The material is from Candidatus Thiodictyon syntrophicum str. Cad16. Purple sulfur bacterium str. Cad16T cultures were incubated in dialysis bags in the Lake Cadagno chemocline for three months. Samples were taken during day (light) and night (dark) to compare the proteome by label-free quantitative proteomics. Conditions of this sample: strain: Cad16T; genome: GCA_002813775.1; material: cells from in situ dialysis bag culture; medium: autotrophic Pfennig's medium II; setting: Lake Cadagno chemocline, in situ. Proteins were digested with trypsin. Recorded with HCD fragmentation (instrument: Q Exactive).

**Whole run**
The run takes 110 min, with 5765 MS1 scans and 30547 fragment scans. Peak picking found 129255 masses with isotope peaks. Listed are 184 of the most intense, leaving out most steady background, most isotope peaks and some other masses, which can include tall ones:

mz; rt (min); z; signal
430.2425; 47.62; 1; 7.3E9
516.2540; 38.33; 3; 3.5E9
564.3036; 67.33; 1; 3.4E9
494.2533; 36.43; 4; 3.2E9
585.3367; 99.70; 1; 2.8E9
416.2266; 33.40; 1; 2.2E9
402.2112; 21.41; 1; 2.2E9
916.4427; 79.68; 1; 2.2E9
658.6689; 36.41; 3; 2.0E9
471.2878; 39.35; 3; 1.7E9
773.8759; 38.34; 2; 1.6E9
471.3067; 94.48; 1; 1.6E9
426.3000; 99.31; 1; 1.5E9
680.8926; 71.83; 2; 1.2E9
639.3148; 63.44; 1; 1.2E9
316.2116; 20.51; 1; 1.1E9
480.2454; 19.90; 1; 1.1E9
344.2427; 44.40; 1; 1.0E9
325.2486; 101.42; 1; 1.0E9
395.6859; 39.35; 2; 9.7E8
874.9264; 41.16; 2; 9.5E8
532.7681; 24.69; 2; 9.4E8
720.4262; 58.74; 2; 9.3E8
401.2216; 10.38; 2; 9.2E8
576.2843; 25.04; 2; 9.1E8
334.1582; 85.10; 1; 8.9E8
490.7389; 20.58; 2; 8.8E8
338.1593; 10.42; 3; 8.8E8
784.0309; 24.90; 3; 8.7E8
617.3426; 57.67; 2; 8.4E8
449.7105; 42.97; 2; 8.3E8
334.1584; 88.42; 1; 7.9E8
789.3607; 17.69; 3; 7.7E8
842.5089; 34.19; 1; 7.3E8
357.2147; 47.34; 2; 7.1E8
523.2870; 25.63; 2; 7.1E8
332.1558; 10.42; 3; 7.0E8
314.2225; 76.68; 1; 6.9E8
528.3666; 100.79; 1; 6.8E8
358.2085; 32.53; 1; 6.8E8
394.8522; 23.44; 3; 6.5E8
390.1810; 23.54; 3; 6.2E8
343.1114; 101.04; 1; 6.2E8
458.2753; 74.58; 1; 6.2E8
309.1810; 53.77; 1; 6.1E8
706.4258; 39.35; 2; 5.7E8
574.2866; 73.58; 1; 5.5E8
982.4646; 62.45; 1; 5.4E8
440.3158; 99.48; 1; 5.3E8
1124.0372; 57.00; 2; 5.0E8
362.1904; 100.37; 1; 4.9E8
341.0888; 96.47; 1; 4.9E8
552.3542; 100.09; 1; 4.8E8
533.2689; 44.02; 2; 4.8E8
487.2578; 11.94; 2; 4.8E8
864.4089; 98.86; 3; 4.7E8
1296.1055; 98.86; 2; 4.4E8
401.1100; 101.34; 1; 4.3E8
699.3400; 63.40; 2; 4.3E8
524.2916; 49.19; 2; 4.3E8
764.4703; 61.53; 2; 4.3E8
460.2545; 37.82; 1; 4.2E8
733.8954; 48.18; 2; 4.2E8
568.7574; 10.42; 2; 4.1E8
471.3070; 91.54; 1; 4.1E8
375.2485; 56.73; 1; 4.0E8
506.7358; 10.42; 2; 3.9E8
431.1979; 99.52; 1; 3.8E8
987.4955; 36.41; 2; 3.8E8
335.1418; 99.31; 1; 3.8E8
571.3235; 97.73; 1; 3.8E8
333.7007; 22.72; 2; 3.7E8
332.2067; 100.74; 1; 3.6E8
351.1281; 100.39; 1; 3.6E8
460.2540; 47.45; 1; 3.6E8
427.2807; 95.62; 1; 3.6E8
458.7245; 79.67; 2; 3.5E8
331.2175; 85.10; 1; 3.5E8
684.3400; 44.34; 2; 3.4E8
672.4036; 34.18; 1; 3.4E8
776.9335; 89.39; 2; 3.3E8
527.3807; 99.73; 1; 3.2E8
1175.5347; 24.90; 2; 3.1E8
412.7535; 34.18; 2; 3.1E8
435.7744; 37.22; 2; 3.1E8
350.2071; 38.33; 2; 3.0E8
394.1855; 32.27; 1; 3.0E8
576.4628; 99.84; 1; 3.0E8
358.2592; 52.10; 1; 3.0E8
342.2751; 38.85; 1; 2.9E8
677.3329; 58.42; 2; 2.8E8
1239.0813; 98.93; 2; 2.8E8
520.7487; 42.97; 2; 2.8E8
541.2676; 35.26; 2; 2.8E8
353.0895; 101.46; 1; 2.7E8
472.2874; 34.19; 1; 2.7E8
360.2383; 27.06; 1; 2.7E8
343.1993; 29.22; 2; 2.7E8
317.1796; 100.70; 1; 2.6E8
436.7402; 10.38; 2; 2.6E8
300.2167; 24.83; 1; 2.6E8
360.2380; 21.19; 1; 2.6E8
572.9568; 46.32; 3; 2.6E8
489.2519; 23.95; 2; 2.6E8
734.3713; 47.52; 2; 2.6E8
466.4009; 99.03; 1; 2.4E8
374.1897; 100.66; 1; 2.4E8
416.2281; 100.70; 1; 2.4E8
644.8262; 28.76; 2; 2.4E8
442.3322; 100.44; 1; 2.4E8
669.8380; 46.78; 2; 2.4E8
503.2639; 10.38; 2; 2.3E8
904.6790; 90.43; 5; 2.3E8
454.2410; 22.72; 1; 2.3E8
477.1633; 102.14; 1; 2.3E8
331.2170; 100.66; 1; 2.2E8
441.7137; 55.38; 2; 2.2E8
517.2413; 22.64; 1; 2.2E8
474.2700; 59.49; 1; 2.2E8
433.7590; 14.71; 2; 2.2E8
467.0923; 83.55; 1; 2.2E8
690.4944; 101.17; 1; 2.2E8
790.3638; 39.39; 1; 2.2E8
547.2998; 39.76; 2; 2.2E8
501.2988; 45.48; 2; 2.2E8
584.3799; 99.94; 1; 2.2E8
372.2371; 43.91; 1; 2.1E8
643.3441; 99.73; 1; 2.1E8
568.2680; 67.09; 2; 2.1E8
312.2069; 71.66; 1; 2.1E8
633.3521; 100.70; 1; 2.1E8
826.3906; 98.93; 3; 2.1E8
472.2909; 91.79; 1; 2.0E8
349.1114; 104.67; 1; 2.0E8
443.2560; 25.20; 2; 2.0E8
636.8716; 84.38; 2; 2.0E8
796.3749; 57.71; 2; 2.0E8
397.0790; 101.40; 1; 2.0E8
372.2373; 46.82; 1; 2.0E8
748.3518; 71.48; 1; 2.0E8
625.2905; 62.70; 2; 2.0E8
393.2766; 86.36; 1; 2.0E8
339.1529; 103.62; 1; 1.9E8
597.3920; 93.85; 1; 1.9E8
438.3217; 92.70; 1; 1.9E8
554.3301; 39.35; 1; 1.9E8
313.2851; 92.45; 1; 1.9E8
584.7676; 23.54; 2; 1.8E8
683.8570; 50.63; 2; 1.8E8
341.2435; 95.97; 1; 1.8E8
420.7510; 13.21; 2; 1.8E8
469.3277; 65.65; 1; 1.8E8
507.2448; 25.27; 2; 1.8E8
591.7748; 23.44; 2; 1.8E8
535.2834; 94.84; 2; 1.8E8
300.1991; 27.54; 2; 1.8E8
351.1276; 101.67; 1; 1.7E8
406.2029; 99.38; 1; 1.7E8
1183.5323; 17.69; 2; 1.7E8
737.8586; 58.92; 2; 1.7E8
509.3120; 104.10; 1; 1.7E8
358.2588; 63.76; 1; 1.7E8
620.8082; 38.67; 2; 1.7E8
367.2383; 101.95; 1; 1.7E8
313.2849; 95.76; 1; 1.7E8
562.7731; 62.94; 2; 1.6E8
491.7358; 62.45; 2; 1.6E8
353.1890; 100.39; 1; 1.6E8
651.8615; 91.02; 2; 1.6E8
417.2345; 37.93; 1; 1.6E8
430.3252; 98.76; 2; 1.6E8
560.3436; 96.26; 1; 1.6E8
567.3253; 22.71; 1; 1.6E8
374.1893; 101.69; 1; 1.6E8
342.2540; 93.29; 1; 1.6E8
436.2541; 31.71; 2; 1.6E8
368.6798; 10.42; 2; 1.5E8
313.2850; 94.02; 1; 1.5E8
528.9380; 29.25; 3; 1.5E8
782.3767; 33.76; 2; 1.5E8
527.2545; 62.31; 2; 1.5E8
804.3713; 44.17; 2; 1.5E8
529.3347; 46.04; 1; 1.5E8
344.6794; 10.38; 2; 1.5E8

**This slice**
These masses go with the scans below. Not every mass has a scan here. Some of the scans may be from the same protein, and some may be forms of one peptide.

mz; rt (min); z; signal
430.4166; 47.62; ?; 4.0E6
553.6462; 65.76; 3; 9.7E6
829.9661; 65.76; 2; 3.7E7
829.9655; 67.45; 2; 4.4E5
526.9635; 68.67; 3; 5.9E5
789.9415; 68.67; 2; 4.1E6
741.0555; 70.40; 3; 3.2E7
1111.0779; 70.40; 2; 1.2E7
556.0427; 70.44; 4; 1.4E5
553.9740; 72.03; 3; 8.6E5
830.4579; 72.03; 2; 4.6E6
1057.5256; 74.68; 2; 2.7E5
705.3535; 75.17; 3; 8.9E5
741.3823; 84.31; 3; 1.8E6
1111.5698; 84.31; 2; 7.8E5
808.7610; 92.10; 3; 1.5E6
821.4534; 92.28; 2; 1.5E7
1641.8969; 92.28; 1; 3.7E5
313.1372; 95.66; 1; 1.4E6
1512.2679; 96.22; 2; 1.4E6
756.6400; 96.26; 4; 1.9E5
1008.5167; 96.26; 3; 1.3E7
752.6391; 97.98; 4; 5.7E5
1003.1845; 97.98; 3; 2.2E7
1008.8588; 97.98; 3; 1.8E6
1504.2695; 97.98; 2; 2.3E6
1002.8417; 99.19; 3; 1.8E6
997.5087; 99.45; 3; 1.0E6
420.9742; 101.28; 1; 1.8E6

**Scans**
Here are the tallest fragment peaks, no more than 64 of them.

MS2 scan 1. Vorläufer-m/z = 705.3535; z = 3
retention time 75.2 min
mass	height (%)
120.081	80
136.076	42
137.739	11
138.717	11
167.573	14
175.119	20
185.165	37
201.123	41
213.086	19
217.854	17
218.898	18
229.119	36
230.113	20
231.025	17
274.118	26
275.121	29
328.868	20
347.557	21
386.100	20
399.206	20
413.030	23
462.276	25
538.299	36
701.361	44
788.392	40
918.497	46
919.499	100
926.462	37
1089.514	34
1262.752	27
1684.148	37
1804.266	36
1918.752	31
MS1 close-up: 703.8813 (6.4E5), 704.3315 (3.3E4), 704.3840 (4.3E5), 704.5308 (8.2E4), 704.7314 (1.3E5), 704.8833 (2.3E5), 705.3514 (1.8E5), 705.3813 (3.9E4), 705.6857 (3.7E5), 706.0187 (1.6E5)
Interpreted peaks: immonium Y (136.076), y1 (175.119), a2 (201.123), b2 (229.119), y4 (538.299), y5 (701.361), y6 (788.392), b10 (926.462), y9 (1089.514)
Best match: VELAGNGLGDVAETSYYTVR, strong, 90%

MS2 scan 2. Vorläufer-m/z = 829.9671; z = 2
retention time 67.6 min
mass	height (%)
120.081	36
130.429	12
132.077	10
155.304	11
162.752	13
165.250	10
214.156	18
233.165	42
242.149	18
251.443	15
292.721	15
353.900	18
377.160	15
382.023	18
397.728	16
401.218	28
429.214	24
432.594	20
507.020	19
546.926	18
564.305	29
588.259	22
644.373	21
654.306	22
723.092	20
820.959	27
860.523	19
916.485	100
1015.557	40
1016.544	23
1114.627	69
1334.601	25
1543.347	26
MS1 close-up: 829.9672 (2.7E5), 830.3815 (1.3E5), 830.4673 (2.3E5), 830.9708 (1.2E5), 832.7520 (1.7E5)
Interpreted peaks: immonium F (120.081), a2 (214.156), b2 (242.149), b4-NH3 (429.214), b6 (644.373), precursor-H2O²⁺ (820.959), y10 (916.485), b10 (1015.557), y12 (1114.627)
Best match: QLGFVVVGTNGAGAQIK, strong, 90%

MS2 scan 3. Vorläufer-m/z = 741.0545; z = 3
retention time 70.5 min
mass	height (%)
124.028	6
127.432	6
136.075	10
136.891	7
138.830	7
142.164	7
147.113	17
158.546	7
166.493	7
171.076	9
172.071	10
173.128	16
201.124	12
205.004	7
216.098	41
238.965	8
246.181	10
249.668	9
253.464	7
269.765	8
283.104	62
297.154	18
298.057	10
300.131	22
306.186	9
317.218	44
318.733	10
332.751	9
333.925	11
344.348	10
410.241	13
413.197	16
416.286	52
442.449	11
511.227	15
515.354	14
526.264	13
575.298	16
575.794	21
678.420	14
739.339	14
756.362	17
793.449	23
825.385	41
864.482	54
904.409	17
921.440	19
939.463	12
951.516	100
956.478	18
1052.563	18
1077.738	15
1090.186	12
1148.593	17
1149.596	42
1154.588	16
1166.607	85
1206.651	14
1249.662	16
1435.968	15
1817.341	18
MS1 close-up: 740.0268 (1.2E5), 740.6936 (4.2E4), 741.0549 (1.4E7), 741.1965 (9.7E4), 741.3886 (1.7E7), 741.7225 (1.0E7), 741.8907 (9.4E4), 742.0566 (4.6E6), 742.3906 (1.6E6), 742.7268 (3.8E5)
Interpreted peaks: immonium Y (136.075), y1 (147.113), b2 (172.071), internal IS-CO (173.128), internal IS (201.124), internal TN (216.098), y2 (246.181), y5-NH3²⁺ (249.668), b3-NH3 (283.104), b3 (300.131), y3 (317.218), y4 (416.286), b5-H2O (511.227), y5 (515.354), y11-NH3²⁺ (575.298), y11-NH3²⁺ isotope (575.794), y6 (678.420), b7-NH3 (739.339), b7 (756.362), y7 (793.449), b8-H2O (825.385), y8 (864.482), y9 (951.516), b9 (956.478), y10 (1052.563), y11-H2O (1148.593), y11 (1166.607)
Best match: NGQQTNISLVNTSADYVVAVK, very strong, 99%

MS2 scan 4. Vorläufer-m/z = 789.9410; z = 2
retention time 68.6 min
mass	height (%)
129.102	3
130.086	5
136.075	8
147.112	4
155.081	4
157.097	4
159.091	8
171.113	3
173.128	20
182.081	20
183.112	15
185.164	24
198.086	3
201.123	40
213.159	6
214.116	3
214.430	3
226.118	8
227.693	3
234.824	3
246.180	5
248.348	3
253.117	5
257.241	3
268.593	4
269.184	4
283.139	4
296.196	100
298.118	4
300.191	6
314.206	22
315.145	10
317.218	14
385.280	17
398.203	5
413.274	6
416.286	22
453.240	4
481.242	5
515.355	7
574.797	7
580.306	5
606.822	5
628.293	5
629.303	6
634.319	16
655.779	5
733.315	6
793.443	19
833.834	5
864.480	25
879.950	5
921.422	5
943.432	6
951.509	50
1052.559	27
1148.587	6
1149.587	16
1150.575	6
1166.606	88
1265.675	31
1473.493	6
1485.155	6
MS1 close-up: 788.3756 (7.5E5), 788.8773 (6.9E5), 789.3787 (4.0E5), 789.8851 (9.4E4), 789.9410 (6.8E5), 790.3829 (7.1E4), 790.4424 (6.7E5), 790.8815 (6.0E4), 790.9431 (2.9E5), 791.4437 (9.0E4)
Compared with scan 3, the neutral mass is about 642.27 Da lighter. Recurring here: that scan's y3, y4, y5, y7, y8, y9, y10 and y11. Shifted by that mass: that scan's b9 to 314.206 (b3 here).
Interpreted peaks: y1-H2O (129.102), y1-NH3 (130.086), immonium Y (136.075), y1 (147.112), internal VA (171.113), a2 (173.128), b2-H2O (183.112), internal LV-CO (185.164), b2 (201.123), internal LV (213.159), internal VN (214.116), y2 (246.180), b3-H2O (296.196), y3-NH3 (300.191), b3 (314.206), y3 (317.218), a4 (385.280), b4 (413.274), y4 (416.286), y5 (515.355), y11-H2O²⁺ (574.797), y7 (793.443), y8 (864.480), y9 (951.509), y10 (1052.559), y11-H2O (1148.587), y11 (1166.606), y12 (1265.675)
Best match: ISLVNTSADYVVAVK, very strong, 99%

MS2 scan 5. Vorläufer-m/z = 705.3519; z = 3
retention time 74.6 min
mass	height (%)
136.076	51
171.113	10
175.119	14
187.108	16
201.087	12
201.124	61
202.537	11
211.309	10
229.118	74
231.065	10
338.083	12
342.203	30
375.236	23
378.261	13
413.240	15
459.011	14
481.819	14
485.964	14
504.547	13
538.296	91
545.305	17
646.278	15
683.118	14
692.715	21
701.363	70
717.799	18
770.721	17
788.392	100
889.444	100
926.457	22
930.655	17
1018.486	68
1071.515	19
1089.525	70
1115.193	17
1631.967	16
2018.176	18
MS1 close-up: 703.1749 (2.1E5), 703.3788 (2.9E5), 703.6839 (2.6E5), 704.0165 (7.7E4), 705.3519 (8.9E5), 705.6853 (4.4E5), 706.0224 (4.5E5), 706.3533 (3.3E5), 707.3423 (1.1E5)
Same precursor as scan 1. Recurring here: scan 1's b2, b10, y1, y4, y5, y6 and y9.
Interpreted peaks: immonium Y (136.076), internal GL (171.113), y1 (175.119), internal AE (201.087), a2 (201.124), b2 (229.118), b3 (342.203), y3 (375.236), b4 (413.240), y4 (538.296), y5 (701.363), y6 (788.392), y7 (889.444), b10 (926.457), y8 (1018.486), y9-H2O (1071.515), y9 (1089.525)
Best match: VELAGNGLGDVAETSYYTVR, very strong, 99%

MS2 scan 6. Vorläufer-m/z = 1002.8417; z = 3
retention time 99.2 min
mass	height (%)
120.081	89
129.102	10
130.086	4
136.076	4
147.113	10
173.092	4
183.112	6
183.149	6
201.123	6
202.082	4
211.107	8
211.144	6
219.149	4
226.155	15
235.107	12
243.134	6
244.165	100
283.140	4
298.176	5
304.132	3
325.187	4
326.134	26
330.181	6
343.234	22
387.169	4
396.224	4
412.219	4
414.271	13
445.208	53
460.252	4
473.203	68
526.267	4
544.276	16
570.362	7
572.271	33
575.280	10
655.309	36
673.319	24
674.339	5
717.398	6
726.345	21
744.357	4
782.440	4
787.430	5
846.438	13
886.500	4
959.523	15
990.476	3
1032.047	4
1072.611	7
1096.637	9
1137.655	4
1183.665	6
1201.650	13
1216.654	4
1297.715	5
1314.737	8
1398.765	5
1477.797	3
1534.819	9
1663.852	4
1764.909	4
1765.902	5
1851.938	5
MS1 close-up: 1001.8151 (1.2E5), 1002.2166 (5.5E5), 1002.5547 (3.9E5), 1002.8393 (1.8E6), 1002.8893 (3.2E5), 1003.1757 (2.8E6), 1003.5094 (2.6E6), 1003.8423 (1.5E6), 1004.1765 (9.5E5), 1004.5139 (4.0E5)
Interpreted peaks: immonium F (120.081), y1-H2O (129.102), y1-NH3 (130.086), immonium Y (136.076), y1 (147.113), internal TA (173.092), a2 (183.112), internal PL-CO (183.149), internal VT (201.123), internal SN (202.082), b2 (211.107), internal PL (211.144), y2-H2O (226.155), internal IE (243.134), y2 (244.165), internal PLS (298.176), internal M[+15.9949]GV (304.132), internal NPL (325.187), b3 (326.134), y3 (343.234), internal SNPL (412.219), y4 (414.271), a4 (445.208), b4 (473.203), a5 (544.276), y6 (570.362), b5 (572.271), b6-H2O (655.309), b6 (673.319), y7 (717.398), b7-H2O (726.345), b7 (744.357), y8-CH4SO (782.440), y8 (846.438), y9 (959.523), y10 (1072.611), y11-CH4SO (1137.655), y11 (1201.650), y12-NH3 (1297.715), y12 (1314.737), y13 (1477.797), y14 (1534.819), y15 (1663.852), y16 (1764.909), y16 isotope (1765.902), y17 (1851.938)
Best match: [-17.0265]-QVDFVTASNPLSTEGYIEIIEM[+15.9949]GVAVPK, very strong, 99%

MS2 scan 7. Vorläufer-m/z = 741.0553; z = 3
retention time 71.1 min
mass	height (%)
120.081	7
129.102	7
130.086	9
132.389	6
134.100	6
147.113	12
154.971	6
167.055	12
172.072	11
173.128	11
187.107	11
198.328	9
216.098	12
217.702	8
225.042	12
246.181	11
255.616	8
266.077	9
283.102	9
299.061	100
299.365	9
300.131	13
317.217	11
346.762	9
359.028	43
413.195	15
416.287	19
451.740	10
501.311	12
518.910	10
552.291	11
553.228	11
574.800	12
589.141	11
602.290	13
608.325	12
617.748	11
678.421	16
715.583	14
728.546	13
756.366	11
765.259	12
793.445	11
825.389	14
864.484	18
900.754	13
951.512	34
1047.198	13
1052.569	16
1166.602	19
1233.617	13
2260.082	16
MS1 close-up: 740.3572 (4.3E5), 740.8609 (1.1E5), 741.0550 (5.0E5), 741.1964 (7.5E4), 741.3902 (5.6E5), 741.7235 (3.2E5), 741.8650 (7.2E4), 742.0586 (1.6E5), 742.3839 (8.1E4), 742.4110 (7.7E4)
The same precursor as scan 3. The peaks in common include scan 3's y3, y4, y6, y7, y8, y9, y10 and y11.
Interpreted peaks: y1-H2O (129.102), y1-NH3 (130.086), y1 (147.113), b2 (172.072), y2 (246.181), b3-NH3 (283.102), b3 (300.131), y3 (317.217), y4 (416.287), y11-H2O²⁺ (574.800), y6 (678.421), b7 (756.366), y7 (793.445), b8-H2O (825.389), y8 (864.484), y9 (951.512), y10 (1052.569), y11 (1166.602)
Best match: NGQQTNISLVNTSADYVVAVK, very strong, 99%

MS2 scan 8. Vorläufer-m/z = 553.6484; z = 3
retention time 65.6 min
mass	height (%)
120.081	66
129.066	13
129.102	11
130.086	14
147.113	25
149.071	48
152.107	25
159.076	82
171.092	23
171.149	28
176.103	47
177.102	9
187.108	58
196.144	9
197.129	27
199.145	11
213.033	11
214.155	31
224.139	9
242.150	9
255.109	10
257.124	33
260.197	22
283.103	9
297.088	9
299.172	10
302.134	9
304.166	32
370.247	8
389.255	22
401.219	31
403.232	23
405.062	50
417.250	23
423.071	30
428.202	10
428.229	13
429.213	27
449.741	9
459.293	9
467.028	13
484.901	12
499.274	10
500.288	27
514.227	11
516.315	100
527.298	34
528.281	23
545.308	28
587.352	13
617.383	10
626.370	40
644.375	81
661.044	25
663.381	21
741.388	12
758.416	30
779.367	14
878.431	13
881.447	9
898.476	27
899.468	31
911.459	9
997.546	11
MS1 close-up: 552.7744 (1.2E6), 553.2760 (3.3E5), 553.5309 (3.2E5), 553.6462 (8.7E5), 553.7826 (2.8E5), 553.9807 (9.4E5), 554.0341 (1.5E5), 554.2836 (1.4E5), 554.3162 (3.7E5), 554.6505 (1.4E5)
Interpreted peaks: immonium F (120.081), internal GA (129.066), y1-H2O (129.102), y1-NH3 (130.086), y1 (147.113), internal GT (159.076), internal VV-CO (171.149), internal VV (199.145), a2 (214.155), b2-H2O (224.139), b2 (242.150), internal GAQ (257.124), y2 (260.197), b3 (299.172), internal GFV (304.166), y3-H2O (370.247), internal GFVV (403.232), internal LGFV (417.250), b4-H2O (428.229), b4-NH3 (429.213), y10-H2O²⁺ (449.741), y4 (459.293), y11-H2O²⁺ (499.274), y5 (516.315), b5-H2O (527.298), b5-NH3 (528.281), b5 (545.308), y6 (587.352), b6-H2O (626.370), b6 (644.375), y8-NH3 (741.388), y8 (758.416), y10-H2O (898.476), b10-H2O (997.546)
Best match: QLGFVVVGTNGAGAQIK, very strong, 99%

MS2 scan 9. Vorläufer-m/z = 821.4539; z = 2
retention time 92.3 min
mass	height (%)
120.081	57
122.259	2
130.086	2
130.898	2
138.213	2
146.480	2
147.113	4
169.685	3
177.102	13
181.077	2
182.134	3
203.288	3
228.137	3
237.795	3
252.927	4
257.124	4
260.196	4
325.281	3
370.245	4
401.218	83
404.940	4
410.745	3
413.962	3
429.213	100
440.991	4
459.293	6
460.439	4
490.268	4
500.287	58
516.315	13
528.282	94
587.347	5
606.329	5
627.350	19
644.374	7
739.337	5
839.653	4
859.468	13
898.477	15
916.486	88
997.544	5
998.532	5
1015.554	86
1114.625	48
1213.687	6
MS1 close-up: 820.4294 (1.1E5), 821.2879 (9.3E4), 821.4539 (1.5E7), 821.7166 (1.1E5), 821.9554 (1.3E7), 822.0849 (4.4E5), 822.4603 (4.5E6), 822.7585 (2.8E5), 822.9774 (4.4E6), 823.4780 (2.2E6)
Compared with scan 2, this peptide measures about 17.03 Da lighter. Shared peaks include that scan's y10 and y12. Shifted by that mass: that scan's b6 to 627.350, b10 to 998.532.
Interpreted peaks: immonium F (120.081), y1-NH3 (130.086), y1 (147.113), internal GAQ (257.124), y2 (260.196), y3-H2O (370.245), a4 (401.218), b4 (429.213), y4 (459.293), a5 (500.287), y5 (516.315), b5 (528.282), y6 (587.347), b6 (627.350), y7 (644.374), y9 (859.468), y10-H2O (898.477), y10 (916.486), y11-H2O (997.544), b10 (998.532), y11 (1015.554), y12 (1114.625), y13 (1213.687)
Best match: [-17.0265]-QLGFVVVGTNGAGAQIK, very strong, 99%

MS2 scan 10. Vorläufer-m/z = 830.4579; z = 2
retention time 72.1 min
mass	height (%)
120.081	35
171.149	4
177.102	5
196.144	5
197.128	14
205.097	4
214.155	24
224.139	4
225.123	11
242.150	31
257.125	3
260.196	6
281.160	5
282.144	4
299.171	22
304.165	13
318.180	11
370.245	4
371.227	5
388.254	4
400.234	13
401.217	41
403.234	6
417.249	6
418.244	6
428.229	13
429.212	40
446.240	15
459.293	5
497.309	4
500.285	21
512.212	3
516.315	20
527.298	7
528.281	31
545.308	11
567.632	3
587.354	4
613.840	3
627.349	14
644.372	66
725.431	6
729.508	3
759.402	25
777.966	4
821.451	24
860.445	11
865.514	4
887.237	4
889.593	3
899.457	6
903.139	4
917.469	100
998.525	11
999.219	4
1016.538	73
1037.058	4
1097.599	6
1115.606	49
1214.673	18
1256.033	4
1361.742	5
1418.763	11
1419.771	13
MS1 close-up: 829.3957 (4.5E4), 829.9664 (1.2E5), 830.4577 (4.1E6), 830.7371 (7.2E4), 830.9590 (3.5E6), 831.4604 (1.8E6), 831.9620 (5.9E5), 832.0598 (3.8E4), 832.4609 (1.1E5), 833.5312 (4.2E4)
Against scan 8, this peptide measures about 0.98 Da heavier. The peaks in common include that scan's b2, b3, b5, b6, y2, y4, y5 and y6. Shifted by that mass: that scan's y8 to 759.402.
Interpreted peaks: immonium F (120.081), internal GF-CO (177.102), internal GF (205.097), a2 (214.155), b2-H2O (224.139), b2-NH3 (225.123), b2 (242.150), internal GAQ (257.125), y2 (260.196), b3-H2O (281.160), b3-NH3 (282.144), b3 (299.171), internal GFV (304.165), internal LGF (318.180), y3-H2O (370.245), y3-NH3 (371.227), y3 (388.254), internal GFVV (403.234), internal LGFV (417.249), a4 (418.244), b4-H2O (428.229), b4-NH3 (429.212), b4 (446.240), y4 (459.293), y5 (516.315), b5-H2O (527.298), b5-NH3 (528.281), b5 (545.308), y6 (587.354), b6-NH3 (627.349), b6 (644.372), b7-H2O (725.431), y8 (759.402), precursor-H2O²⁺ (821.451), y9 (860.445), y10-H2O (899.457), y10 (917.469), b10-H2O (998.525), b10 (1016.538), y12-H2O (1097.599), y12 (1115.606), y13 (1214.673), y14 (1361.742), y15 (1418.763), y15 isotope (1419.771)
Best match: QLGFVVVGTN[+0.9840]GAGAQIK, very strong, 98%

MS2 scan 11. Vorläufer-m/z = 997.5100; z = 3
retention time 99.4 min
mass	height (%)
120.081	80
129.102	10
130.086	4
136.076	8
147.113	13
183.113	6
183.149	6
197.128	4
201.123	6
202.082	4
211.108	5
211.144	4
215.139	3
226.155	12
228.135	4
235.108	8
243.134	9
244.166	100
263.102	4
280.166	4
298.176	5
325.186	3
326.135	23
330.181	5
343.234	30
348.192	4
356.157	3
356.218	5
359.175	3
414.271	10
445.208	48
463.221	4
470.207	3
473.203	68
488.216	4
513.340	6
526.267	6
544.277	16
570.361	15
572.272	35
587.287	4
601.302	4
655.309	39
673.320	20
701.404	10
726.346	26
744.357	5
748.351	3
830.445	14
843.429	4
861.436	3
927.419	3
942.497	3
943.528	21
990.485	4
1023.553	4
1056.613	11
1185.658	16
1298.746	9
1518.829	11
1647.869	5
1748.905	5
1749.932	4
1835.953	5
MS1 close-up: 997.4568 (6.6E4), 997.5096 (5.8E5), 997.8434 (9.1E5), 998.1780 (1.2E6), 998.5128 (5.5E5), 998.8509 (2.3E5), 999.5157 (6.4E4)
Relative to scan 6, this peptide measures about 16.00 Da lighter. The peaks in common include scan 6's b5, b6, b7, y1, y2, y3, y4 and y6. Moved by the same mass: scan 6's y7 to 701.404, y8 to 830.445, y9 to 943.528, y10 to 1056.613, y11 to 1185.658.
Interpreted peaks: immonium F (120.081), y1-H2O (129.102), y1-NH3 (130.086), immonium Y (136.076), y1 (147.113), a2 (183.113), internal PL-CO (183.149), internal VP (197.128), internal VT (201.123), internal SN (202.082), b2 (211.108), internal PL (211.144), internal IE-CO (215.139), y2-H2O (226.155), internal GVA (228.135), internal DF-CO (235.108), internal IE (243.134), y2 (244.166), internal DF (263.102), internal PLS-H2O (280.166), internal PLS (298.176), internal NPL (325.186), b3 (326.135), internal FVT-H2O (330.181), y3 (343.234), internal FVT (348.192), internal IEI (356.218), internal MGVA (359.175), y4 (414.271), a4 (445.208), internal DFVT (463.221), b4 (473.203), y5 (513.340), a5 (544.277), y6 (570.361), b5 (572.272), b6-H2O (655.309), b6 (673.320), y7 (701.404), b7-H2O (726.346), b7 (744.357), y8 (830.445), b9-H2O (927.419), y9 (943.528), y19²⁺ (1023.553), y10 (1056.613), y11 (1185.658), y12 (1298.746), y14 (1518.829), y15 (1647.869), y16 (1748.905), y17 (1835.953)
Best match: [-17.0265]-QVDFVTASNPLSTEGYIEIIEMGVAVPK, very strong, 99%

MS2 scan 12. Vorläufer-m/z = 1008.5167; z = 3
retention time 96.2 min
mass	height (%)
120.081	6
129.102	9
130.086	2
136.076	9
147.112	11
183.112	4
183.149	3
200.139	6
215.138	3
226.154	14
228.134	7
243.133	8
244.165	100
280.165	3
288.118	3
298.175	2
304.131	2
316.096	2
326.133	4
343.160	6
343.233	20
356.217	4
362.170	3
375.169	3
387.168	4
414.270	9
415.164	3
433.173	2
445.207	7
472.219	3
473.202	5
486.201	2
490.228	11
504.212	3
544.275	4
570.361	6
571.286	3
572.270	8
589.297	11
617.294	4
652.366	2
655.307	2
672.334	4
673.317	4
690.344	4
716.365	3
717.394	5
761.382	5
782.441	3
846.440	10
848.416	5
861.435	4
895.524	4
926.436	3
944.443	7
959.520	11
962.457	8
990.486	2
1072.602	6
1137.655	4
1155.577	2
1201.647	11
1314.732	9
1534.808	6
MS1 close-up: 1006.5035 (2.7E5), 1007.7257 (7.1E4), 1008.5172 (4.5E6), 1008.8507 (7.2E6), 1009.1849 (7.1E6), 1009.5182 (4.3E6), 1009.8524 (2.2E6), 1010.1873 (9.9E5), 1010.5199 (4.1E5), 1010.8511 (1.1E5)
Relative to scan 6, this peptide measures about 17.03 Da heavier. Shared peaks include scan 6's y6, y7, y8, y9, y10, y11, y12 and y14. Shifted by that mass: scan 6's b2 to 228.134, b3 to 343.160, b4 to 490.228, b5 to 589.297, b6 to 690.344.
Interpreted peaks: immonium F (120.081), y1-H2O (129.102), y1-NH3 (130.086), immonium Y (136.076), y1 (147.112), a2 (200.139), internal IE-CO (215.138), y2-H2O (226.154), b2 (228.134), internal IE (243.133), y2 (244.165), internal PLS-H2O (280.165), internal TEG (288.118), internal PLS (298.175), internal M[+15.9949]GV (304.131), b3-NH3 (326.133), b3 (343.160), y3 (343.233), internal IEI (356.217), internal VDF (362.170), internal M[+15.9949]GVA (375.169), y4 (414.270), internal EM[+15.9949]GV (433.173), b4-H2O (472.219), b4-NH3 (473.202), b4 (490.228), y6 (570.361), b5-H2O (571.286), b5-NH3 (572.270), b5 (589.297), b6-H2O (672.334), b6-NH3 (673.317), b6 (690.344), y7 (717.394), b7 (761.382), y8-CH4SO (782.441), y8 (846.440), b8 (848.416), y9-CH4SO (895.524), b9-H2O (944.443), y9 (959.520), b9 (962.457), y10 (1072.602), y11-CH4SO (1137.655), y11 (1201.647), y12 (1314.732), y14 (1534.808)
Best match: QVDFVTASNPLSTEGYIEIIEM[+15.9949]GVAVPK, very strong, 99%

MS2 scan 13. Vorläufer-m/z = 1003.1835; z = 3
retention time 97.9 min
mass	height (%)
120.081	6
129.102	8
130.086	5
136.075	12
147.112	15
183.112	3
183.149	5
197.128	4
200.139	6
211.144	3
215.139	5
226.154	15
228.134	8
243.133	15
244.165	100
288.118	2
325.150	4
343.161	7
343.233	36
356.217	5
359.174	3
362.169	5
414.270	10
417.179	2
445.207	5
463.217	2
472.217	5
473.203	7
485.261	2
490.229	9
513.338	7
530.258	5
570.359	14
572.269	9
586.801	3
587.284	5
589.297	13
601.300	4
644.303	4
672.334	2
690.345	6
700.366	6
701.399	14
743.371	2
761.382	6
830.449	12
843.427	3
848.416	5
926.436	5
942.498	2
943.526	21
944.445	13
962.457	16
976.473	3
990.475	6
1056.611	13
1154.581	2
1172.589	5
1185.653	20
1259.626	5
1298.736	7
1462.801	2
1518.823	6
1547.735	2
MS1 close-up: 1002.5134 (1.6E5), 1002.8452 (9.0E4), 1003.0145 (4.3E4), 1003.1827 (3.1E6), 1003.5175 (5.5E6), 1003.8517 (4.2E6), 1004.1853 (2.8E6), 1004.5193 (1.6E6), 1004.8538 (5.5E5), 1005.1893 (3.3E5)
Compared with scan 12, this peptide measures about 16.00 Da lighter. Recurring here: scan 12's b7, b8, b9, y1, y2, y3, y4 and y6. Moved by the same mass: that scan's y7 to 701.399, y8 to 830.449, y9 to 943.526, y10 to 1056.611, y11 to 1185.653.
Interpreted peaks: immonium F (120.081), y1-H2O (129.102), y1-NH3 (130.086), immonium Y (136.075), y1 (147.112), internal PL-CO (183.149), internal VP (197.128), a2 (200.139), internal PL (211.144), internal IE-CO (215.139), y2-H2O (226.154), b2 (228.134), internal IE (243.133), y2 (244.165), internal TEG (288.118), b3-H2O (325.150), b3 (343.161), y3 (343.233), internal IEI (356.217), internal MGVA (359.174), internal VDF (362.169), y4 (414.270), internal EMGV (417.179), internal DFVT (463.217), b4-H2O (472.217), b4-NH3 (473.203), internal EIIE (485.261), b4 (490.229), y5 (513.338), y6 (570.359), b5-NH3 (572.269), b5 (589.297), b6-H2O (672.334), b6 (690.345), y7 (701.399), b7-H2O (743.371), b7 (761.382), y8 (830.449), b8 (848.416), y9 (943.526), b9-H2O (944.445), b9 (962.457), y10 (1056.611), b11-H2O (1154.581), b11 (1172.589), y11 (1185.653), b12 (1259.626), y12 (1298.736), y14 (1518.823)
Best match: QVDFVTASNPLSTEGYIEIIEMGVAVPK, very strong, 99%

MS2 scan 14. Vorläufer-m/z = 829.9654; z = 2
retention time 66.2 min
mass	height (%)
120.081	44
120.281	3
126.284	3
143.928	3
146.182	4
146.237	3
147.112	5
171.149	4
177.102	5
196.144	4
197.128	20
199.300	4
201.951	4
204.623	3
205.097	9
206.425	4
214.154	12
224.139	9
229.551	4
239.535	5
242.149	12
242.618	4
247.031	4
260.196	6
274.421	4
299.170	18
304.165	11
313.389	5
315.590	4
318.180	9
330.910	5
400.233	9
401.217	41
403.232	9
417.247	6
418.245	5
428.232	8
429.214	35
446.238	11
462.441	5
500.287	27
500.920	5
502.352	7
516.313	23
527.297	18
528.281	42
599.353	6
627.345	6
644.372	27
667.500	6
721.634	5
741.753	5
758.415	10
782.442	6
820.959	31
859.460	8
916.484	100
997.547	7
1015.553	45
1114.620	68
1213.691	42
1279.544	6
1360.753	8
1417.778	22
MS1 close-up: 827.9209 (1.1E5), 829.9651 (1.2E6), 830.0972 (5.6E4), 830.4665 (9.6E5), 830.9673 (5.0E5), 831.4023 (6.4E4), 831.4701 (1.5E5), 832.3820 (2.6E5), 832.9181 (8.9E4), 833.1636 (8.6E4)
Same precursor as scan 2. Recurring here: that scan's b2, b6, b10, y10 and y12.
Interpreted peaks: immonium F (120.081), y1 (147.112), internal GF-CO (177.102), internal GF (205.097), a2 (214.154), b2-H2O (224.139), b2 (242.149), y2 (260.196), b3 (299.170), internal GFV (304.165), internal LGF (318.180), internal GFVV (403.232), internal LGFV (417.247), a4 (418.245), b4-H2O (428.232), b4-NH3 (429.214), b4 (446.238), y5 (516.313), b5-H2O (527.297), b5-NH3 (528.281), b6-NH3 (627.345), b6 (644.372), y8 (758.415), precursor-H2O²⁺ (820.959), y9 (859.460), y10 (916.484), b10-H2O (997.547), b10 (1015.553), y12 (1114.620), y13 (1213.691), y14 (1360.753), y15 (1417.778)
Best match: QLGFVVVGTNGAGAQIK, very strong, 99%

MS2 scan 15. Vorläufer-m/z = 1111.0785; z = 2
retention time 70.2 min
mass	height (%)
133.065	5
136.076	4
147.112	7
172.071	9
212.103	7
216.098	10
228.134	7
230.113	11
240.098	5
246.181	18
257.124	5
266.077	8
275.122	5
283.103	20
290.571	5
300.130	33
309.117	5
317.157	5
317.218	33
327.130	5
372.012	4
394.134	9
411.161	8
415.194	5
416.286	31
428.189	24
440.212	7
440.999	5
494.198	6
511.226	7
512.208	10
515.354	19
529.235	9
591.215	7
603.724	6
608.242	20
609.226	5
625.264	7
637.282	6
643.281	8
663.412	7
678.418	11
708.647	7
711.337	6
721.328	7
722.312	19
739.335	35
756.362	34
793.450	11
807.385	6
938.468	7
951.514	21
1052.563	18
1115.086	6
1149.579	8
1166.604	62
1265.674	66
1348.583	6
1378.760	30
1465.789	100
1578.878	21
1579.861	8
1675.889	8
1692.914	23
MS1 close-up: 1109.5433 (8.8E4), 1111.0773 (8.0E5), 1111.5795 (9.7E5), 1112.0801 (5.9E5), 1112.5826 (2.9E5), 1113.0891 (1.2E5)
The same neutral mass as scan 3, in a different charge state and at about the same time. Shared peaks include scan 3's y3, y4, y5, y6, y7, y9, y10 and y11.
Interpreted peaks: immonium Y (136.076), y1 (147.112), b2 (172.071), internal QT-H2O (212.103), internal TN (216.098), internal NI (228.134), internal QT (230.113), y2 (246.181), internal QQ (257.124), b3-NH3 (283.103), b3 (300.130), y3 (317.218), b4-NH3 (411.161), internal GQQT (415.194), y4 (416.286), b4 (428.189), b5-H2O (511.226), b5-NH3 (512.208), y5 (515.354), b5 (529.235), b6-H2O (625.264), b6 (643.281), y6 (678.418), b7-NH3 (739.335), b7 (756.362), y7 (793.450), b9-H2O (938.468), y9 (951.514), y10 (1052.563), y11-NH3 (1149.579), y11 (1166.604), y12 (1265.674), y13 (1378.760), y14 (1465.789), y15 (1578.878), y16-NH3 (1675.889), y16 (1692.914)
Best match: NGQQTNISLVNTSADYVVAVK, very strong, 99%

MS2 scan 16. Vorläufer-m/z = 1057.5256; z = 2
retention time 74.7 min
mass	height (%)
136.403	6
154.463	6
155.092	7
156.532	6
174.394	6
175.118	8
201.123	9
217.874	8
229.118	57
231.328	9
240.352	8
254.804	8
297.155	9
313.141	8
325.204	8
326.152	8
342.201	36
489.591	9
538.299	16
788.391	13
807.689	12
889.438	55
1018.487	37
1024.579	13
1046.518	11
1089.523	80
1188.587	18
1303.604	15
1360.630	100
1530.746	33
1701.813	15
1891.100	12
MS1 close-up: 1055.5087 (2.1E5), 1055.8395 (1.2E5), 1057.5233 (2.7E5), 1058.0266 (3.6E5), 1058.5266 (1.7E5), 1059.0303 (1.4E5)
The same neutral mass as scan 1, in a different charge state and at about the same time. Shared peaks include scan 1's b2, y1, y4, y6 and y9.
Interpreted peaks: y1 (175.118), a2 (201.123), b2 (229.118), b3 (342.201), y4 (538.299), y6 (788.391), y7 (889.438), y8 (1018.487), y9 (1089.523), y10 (1188.587), y11 (1303.604), y12 (1360.630), y14 (1530.746), y16 (1701.813)
Best match: VELAGNGLGDVAETSYYTVR, very strong, 99%

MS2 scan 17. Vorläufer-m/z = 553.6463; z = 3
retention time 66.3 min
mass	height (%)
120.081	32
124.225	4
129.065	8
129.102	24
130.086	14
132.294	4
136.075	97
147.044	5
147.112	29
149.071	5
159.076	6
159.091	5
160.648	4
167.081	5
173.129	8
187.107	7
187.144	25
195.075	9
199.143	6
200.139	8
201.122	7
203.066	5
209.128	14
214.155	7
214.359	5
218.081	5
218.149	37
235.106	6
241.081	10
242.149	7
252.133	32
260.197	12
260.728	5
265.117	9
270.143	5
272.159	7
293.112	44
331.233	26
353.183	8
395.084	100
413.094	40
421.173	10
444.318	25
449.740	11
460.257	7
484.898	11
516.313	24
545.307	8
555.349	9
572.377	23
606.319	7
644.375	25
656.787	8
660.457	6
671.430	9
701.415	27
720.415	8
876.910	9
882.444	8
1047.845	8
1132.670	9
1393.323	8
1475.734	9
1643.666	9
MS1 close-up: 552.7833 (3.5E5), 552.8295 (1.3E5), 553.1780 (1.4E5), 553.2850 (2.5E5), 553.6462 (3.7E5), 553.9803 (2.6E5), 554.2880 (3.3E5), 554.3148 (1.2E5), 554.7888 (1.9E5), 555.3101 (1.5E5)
Same neutral mass as scan 14, in a different charge state and at about the same time. The peaks in common include scan 14's b2, b6, y1, y2 and y5.
Interpreted peaks: immonium F (120.081), y1-H2O (129.102), y1-NH3 (130.086), y1 (147.112), a2 (214.155), b2 (242.149), y2 (260.197), y10-H2O²⁺ (449.740), y5 (516.313), b5 (545.307), b6 (644.375)
Best match: QLGFVVVGTNGAGAQIK, strong, 90%

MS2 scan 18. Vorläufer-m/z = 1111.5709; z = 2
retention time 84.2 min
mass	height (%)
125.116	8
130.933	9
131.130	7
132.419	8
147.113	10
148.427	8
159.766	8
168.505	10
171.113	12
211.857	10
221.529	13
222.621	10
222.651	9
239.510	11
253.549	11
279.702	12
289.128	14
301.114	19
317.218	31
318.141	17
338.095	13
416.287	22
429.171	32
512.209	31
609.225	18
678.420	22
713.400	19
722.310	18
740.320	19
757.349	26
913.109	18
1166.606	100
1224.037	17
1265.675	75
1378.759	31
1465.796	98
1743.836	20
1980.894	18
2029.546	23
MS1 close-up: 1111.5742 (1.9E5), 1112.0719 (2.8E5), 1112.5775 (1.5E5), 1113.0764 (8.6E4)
Relative to scan 7, the neutral mass is about 0.98 Da heavier. Recurring here: that scan's y1, y3, y4, y6 and y11. Moved by the same mass: scan 7's b3 to 301.114, b7 to 757.349.
Interpreted peaks: y1 (147.113), internal VA (171.113), b3 (301.114), y3 (317.218), y4 (416.287), b4 (429.171), b5-H2O (512.209), y6 (678.420), b7-NH3 (740.320), b7 (757.349), y11 (1166.606), y12 (1265.675), y13 (1378.759), y14 (1465.796)
Best match: N[+0.9840]GQQTNISLVNTSADYVVAVK, strong, 95%

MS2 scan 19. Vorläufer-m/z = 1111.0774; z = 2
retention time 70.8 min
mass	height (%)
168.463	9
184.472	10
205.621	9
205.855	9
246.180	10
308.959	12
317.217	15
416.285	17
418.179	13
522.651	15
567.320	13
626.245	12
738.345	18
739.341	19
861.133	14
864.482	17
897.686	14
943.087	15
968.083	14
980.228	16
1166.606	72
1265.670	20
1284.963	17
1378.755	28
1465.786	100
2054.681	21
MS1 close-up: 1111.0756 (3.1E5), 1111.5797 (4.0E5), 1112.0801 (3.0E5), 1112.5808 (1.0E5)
The same neutral mass as scan 3, in a different charge state and at about the same time. Recurring here: that scan's y2, y3, y4, y8 and y11.
Interpreted peaks: y2 (246.180), y3 (317.217), y4 (416.285), b6-NH3 (626.245), b7-H2O (738.345), b7-NH3 (739.341), y8 (864.482), y11 (1166.606), y12 (1265.670), y13 (1378.755), y14 (1465.786)
Best match: NGQQTNISLVNTSADYVVAVK, strong, 90%

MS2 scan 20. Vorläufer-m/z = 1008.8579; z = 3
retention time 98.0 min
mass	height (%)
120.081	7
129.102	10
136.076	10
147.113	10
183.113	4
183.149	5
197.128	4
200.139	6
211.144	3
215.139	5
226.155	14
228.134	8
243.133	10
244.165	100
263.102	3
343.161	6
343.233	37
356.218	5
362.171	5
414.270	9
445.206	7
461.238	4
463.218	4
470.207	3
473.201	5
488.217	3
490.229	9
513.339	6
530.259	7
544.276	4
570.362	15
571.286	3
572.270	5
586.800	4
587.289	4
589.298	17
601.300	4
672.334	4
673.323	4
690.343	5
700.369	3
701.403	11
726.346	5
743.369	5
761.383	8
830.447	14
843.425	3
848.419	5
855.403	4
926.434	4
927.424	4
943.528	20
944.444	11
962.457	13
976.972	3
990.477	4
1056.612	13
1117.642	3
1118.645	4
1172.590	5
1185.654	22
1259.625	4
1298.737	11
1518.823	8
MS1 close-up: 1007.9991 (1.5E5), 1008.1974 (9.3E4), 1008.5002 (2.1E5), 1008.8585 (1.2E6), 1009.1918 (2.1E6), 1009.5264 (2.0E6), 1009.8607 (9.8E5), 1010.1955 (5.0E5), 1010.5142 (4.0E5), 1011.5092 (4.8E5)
Interpreted peaks: immonium F (120.081), y1-H2O (129.102), immonium Y (136.076), y1 (147.113), internal VP (197.128), a2 (200.139), internal IE-CO (215.139), y2-H2O (226.155), b2 (228.134), internal IE (243.133), y2 (244.165), internal DF (263.102), b3 (343.161), y3 (343.233), internal IEI (356.218), internal VDF (362.171), y4 (414.270), internal VDFV (461.238), internal DFVT (463.218), b4-NH3 (473.201), b4 (490.229), y5 (513.339), y6 (570.362), b5-H2O (571.286), b5-NH3 (572.270), b5 (589.298), b6-H2O (672.334), b6-NH3 (673.323), b6 (690.343), y7 (701.403), b7-H2O (743.369), b7 (761.383), y8 (830.447), b8 (848.419), y9 (943.528), b9-H2O (944.444), b9 (962.457), y10 (1056.612), y11 (1185.654), y12 (1298.737), y14 (1518.823)
Best match: QVDFVTASNP[+15.9949]LSTEGYIEIIEMGVAVPK as its M+1 isotope, strong, 90%

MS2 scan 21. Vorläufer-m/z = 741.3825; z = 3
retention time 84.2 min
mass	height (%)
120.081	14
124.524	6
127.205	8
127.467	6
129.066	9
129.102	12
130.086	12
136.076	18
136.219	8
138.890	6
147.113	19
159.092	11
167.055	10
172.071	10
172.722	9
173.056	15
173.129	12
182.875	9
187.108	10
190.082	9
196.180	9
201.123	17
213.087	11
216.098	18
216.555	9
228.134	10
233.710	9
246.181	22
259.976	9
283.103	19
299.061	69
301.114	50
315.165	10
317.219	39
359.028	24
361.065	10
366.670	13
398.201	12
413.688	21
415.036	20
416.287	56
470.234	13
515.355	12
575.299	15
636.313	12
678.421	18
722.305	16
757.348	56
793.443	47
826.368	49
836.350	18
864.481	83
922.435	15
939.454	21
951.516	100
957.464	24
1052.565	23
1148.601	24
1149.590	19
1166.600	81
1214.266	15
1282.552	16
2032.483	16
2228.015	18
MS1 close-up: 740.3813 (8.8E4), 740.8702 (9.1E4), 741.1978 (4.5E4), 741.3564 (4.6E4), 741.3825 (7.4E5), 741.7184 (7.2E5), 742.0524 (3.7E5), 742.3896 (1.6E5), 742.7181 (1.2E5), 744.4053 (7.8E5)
Same neutral mass as scan 18, in a different charge state and at about the same time. Shared peaks include that scan's b3, b7, y1, y3, y4, y6 and y11.
Interpreted peaks: y1-H2O (129.102), y1-NH3 (130.086), immonium Y (136.076), y1 (147.113), b2 (173.056), internal IS-CO (173.129), internal IS (201.123), internal TN (216.098), internal NI (228.134), y2 (246.181), b3-H2O (283.103), b3 (301.114), internal NIS (315.165), y3 (317.219), y4 (416.287), y5 (515.355), y6 (678.421), b7 (757.348), y7 (793.443), b8-H2O (826.368), y8 (864.481), b9-H2O (939.454), y9 (951.516), b9 (957.464), y10 (1052.565), y11-H2O (1148.601), y11-NH3 (1149.590), y11 (1166.600)
Best match: N[+0.9840]GQQTNISLVNTSADYVVAVK, very strong, 98%

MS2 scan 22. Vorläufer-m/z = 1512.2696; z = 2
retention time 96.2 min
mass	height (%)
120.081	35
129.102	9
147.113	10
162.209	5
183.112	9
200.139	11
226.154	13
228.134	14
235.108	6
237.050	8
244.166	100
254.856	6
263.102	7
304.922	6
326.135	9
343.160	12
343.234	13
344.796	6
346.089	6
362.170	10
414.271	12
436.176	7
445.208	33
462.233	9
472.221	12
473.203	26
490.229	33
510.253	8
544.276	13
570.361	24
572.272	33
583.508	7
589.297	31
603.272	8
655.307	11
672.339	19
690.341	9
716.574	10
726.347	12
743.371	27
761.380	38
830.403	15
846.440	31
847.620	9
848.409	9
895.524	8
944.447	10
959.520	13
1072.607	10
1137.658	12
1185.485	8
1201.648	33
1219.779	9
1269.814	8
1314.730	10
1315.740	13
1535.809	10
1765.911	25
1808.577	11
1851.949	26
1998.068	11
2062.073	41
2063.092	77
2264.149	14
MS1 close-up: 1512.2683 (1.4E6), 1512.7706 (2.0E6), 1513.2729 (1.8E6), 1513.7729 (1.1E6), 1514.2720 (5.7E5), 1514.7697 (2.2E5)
The same neutral mass as scan 12, at another charge and at about the same time. Shared peaks include that scan's y3, y4, y6, y8, y9, y10, y11 and y12.
Interpreted peaks: immonium F (120.081), y1-H2O (129.102), y1 (147.113), a2 (200.139), y2-H2O (226.154), b2 (228.134), internal DF-CO (235.108), y2 (244.166), internal DF (263.102), b3-NH3 (326.135), b3 (343.160), y3 (343.234), internal VDF (362.170), y4 (414.271), a4 (462.233), b4-H2O (472.221), b4-NH3 (473.203), b4 (490.229), y6 (570.361), b5-NH3 (572.272), b5 (589.297), b6-H2O (672.339), b6 (690.341), b7-H2O (743.371), b7 (761.380), b8-H2O (830.403), y8 (846.440), b8 (848.409), y9-CH4SO (895.524), b9-H2O (944.447), y9 (959.520), y10 (1072.607), y11 (1201.648), y12 (1314.730), y12 isotope (1315.740), y17 (1851.949), y19-CH4SO (1998.068), y19 (2062.073), y19 isotope (2063.092)
Best match: QVDFVTASNPLSTEGYIEIIEM[+15.9949]GVAVPK, very strong, 99%

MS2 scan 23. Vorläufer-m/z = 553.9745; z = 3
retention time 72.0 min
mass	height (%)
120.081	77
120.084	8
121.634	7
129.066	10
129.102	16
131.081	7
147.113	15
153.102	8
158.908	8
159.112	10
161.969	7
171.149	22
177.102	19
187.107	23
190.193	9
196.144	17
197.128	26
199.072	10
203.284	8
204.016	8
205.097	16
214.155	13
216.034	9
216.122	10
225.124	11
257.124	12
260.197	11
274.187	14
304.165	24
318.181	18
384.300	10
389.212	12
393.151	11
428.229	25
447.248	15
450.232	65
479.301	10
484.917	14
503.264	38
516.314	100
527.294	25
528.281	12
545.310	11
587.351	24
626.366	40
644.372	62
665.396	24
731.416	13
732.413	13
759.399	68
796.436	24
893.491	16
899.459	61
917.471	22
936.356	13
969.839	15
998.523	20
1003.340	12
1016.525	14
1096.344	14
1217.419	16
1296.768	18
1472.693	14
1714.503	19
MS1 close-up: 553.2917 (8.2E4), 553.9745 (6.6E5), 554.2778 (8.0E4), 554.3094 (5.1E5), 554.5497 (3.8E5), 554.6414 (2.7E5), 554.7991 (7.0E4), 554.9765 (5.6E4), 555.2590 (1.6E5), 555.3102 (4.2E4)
Same neutral mass as scan 10, at another charge and at about the same time. Shared peaks include scan 10's b5, b6, y2, y5, y6, y8 and y10.
Interpreted peaks: immonium F (120.081), internal GA (129.066), y1-H2O (129.102), y1 (147.113), internal GF-CO (177.102), internal GF (205.097), a2 (214.155), b2-NH3 (225.124), internal GAQ (257.124), y2 (260.197), internal GFV (304.165), internal LGF (318.181), b4-H2O (428.229), y10-H2O²⁺ (450.232), y5 (516.314), b5-H2O (527.294), b5-NH3 (528.281), b5 (545.310), y6 (587.351), b6-H2O (626.366), b6 (644.372), y8 (759.399), y10-H2O (899.459), y10 (917.471), b10-H2O (998.523)
Best match: QLGFVVVGTN[+0.9840]GAGAQIK, strong, 95%

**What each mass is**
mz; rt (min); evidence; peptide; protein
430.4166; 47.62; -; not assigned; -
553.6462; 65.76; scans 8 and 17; QLGFVVVGTNGAGAQIK; Uncharacterized protein (A0A2K8UG91)
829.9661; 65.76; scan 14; QLGFVVVGTNGAGAQIK; Uncharacterized protein (A0A2K8UG91)
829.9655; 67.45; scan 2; QLGFVVVGTNGAGAQIK; Uncharacterized protein (A0A2K8UG91)
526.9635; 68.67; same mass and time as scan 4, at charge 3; ISLVNTSADYVVAVK; Uncharacterized protein (A0A2K8UG91)
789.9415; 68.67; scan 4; ISLVNTSADYVVAVK; Uncharacterized protein (A0A2K8UG91)
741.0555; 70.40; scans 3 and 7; NGQQTNISLVNTSADYVVAVK; Uncharacterized protein (A0A2K8UG91)
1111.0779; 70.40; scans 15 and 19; NGQQTNISLVNTSADYVVAVK; Uncharacterized protein (A0A2K8UG91)
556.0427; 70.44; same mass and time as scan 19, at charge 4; NGQQTNISLVNTSADYVVAVK; Uncharacterized protein (A0A2K8UG91)
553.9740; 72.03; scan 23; QLGFVVVGTN[+0.9840]GAGAQIK; Uncharacterized protein (A0A2K8UG91)
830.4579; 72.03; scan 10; QLGFVVVGTN[+0.9840]GAGAQIK; Uncharacterized protein (A0A2K8UG91)
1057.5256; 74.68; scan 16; VELAGNGLGDVAETSYYTVR; Uncharacterized protein (A0A2K8UG91)
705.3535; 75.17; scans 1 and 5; VELAGNGLGDVAETSYYTVR; Uncharacterized protein (A0A2K8UG91)
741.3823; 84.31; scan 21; N[+0.9840]GQQTNISLVNTSADYVVAVK; Uncharacterized protein (A0A2K8UG91)
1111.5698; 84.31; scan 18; N[+0.9840]GQQTNISLVNTSADYVVAVK; Uncharacterized protein (A0A2K8UG91)
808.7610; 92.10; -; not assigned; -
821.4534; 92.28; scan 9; [-17.0265]-QLGFVVVGTNGAGAQIK; Uncharacterized protein (A0A2K8UG91)
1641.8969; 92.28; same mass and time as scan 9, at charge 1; [-17.0265]-QLGFVVVGTNGAGAQIK; Uncharacterized protein (A0A2K8UG91)
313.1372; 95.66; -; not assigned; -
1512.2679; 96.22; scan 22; QVDFVTASNPLSTEGYIEIIEM[+15.9949]GVAVPK; Uncharacterized protein (A0A2K8UG91)
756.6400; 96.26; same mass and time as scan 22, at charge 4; QVDFVTASNPLSTEGYIEIIEM[+15.9949]GVAVPK; Uncharacterized protein (A0A2K8UG91)
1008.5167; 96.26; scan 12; QVDFVTASNPLSTEGYIEIIEM[+15.9949]GVAVPK; Uncharacterized protein (A0A2K8UG91)
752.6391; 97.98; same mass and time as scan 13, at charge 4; QVDFVTASNPLSTEGYIEIIEMGVAVPK; Uncharacterized protein (A0A2K8UG91)
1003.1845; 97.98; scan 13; QVDFVTASNPLSTEGYIEIIEMGVAVPK; Uncharacterized protein (A0A2K8UG91)
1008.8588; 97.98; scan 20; QVDFVTASNP[+15.9949]LSTEGYIEIIEMGVAVPK as its M+1 isotope; Uncharacterized protein (A0A2K8UG91)
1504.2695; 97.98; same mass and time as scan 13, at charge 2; QVDFVTASNPLSTEGYIEIIEMGVAVPK; Uncharacterized protein (A0A2K8UG91)
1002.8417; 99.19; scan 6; [-17.0265]-QVDFVTASNPLSTEGYIEIIEM[+15.9949]GVAVPK; Uncharacterized protein (A0A2K8UG91)
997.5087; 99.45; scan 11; [-17.0265]-QVDFVTASNPLSTEGYIEIIEMGVAVPK; Uncharacterized protein (A0A2K8UG91)
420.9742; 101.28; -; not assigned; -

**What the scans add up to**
- Scans 1, 2, 3, 4, 5, 6, 7, 8, 9, 10, 11, 12, 13, 14, 15, 16, 17, 18, 19, 20, 21, 22 and 23: 5 peptides of Uncharacterized protein (THSYN_28855, A0A2K8UG91, Candidatus Thiodictyon). These scans cover residues 9-49 and 114-158 of its 553 residues.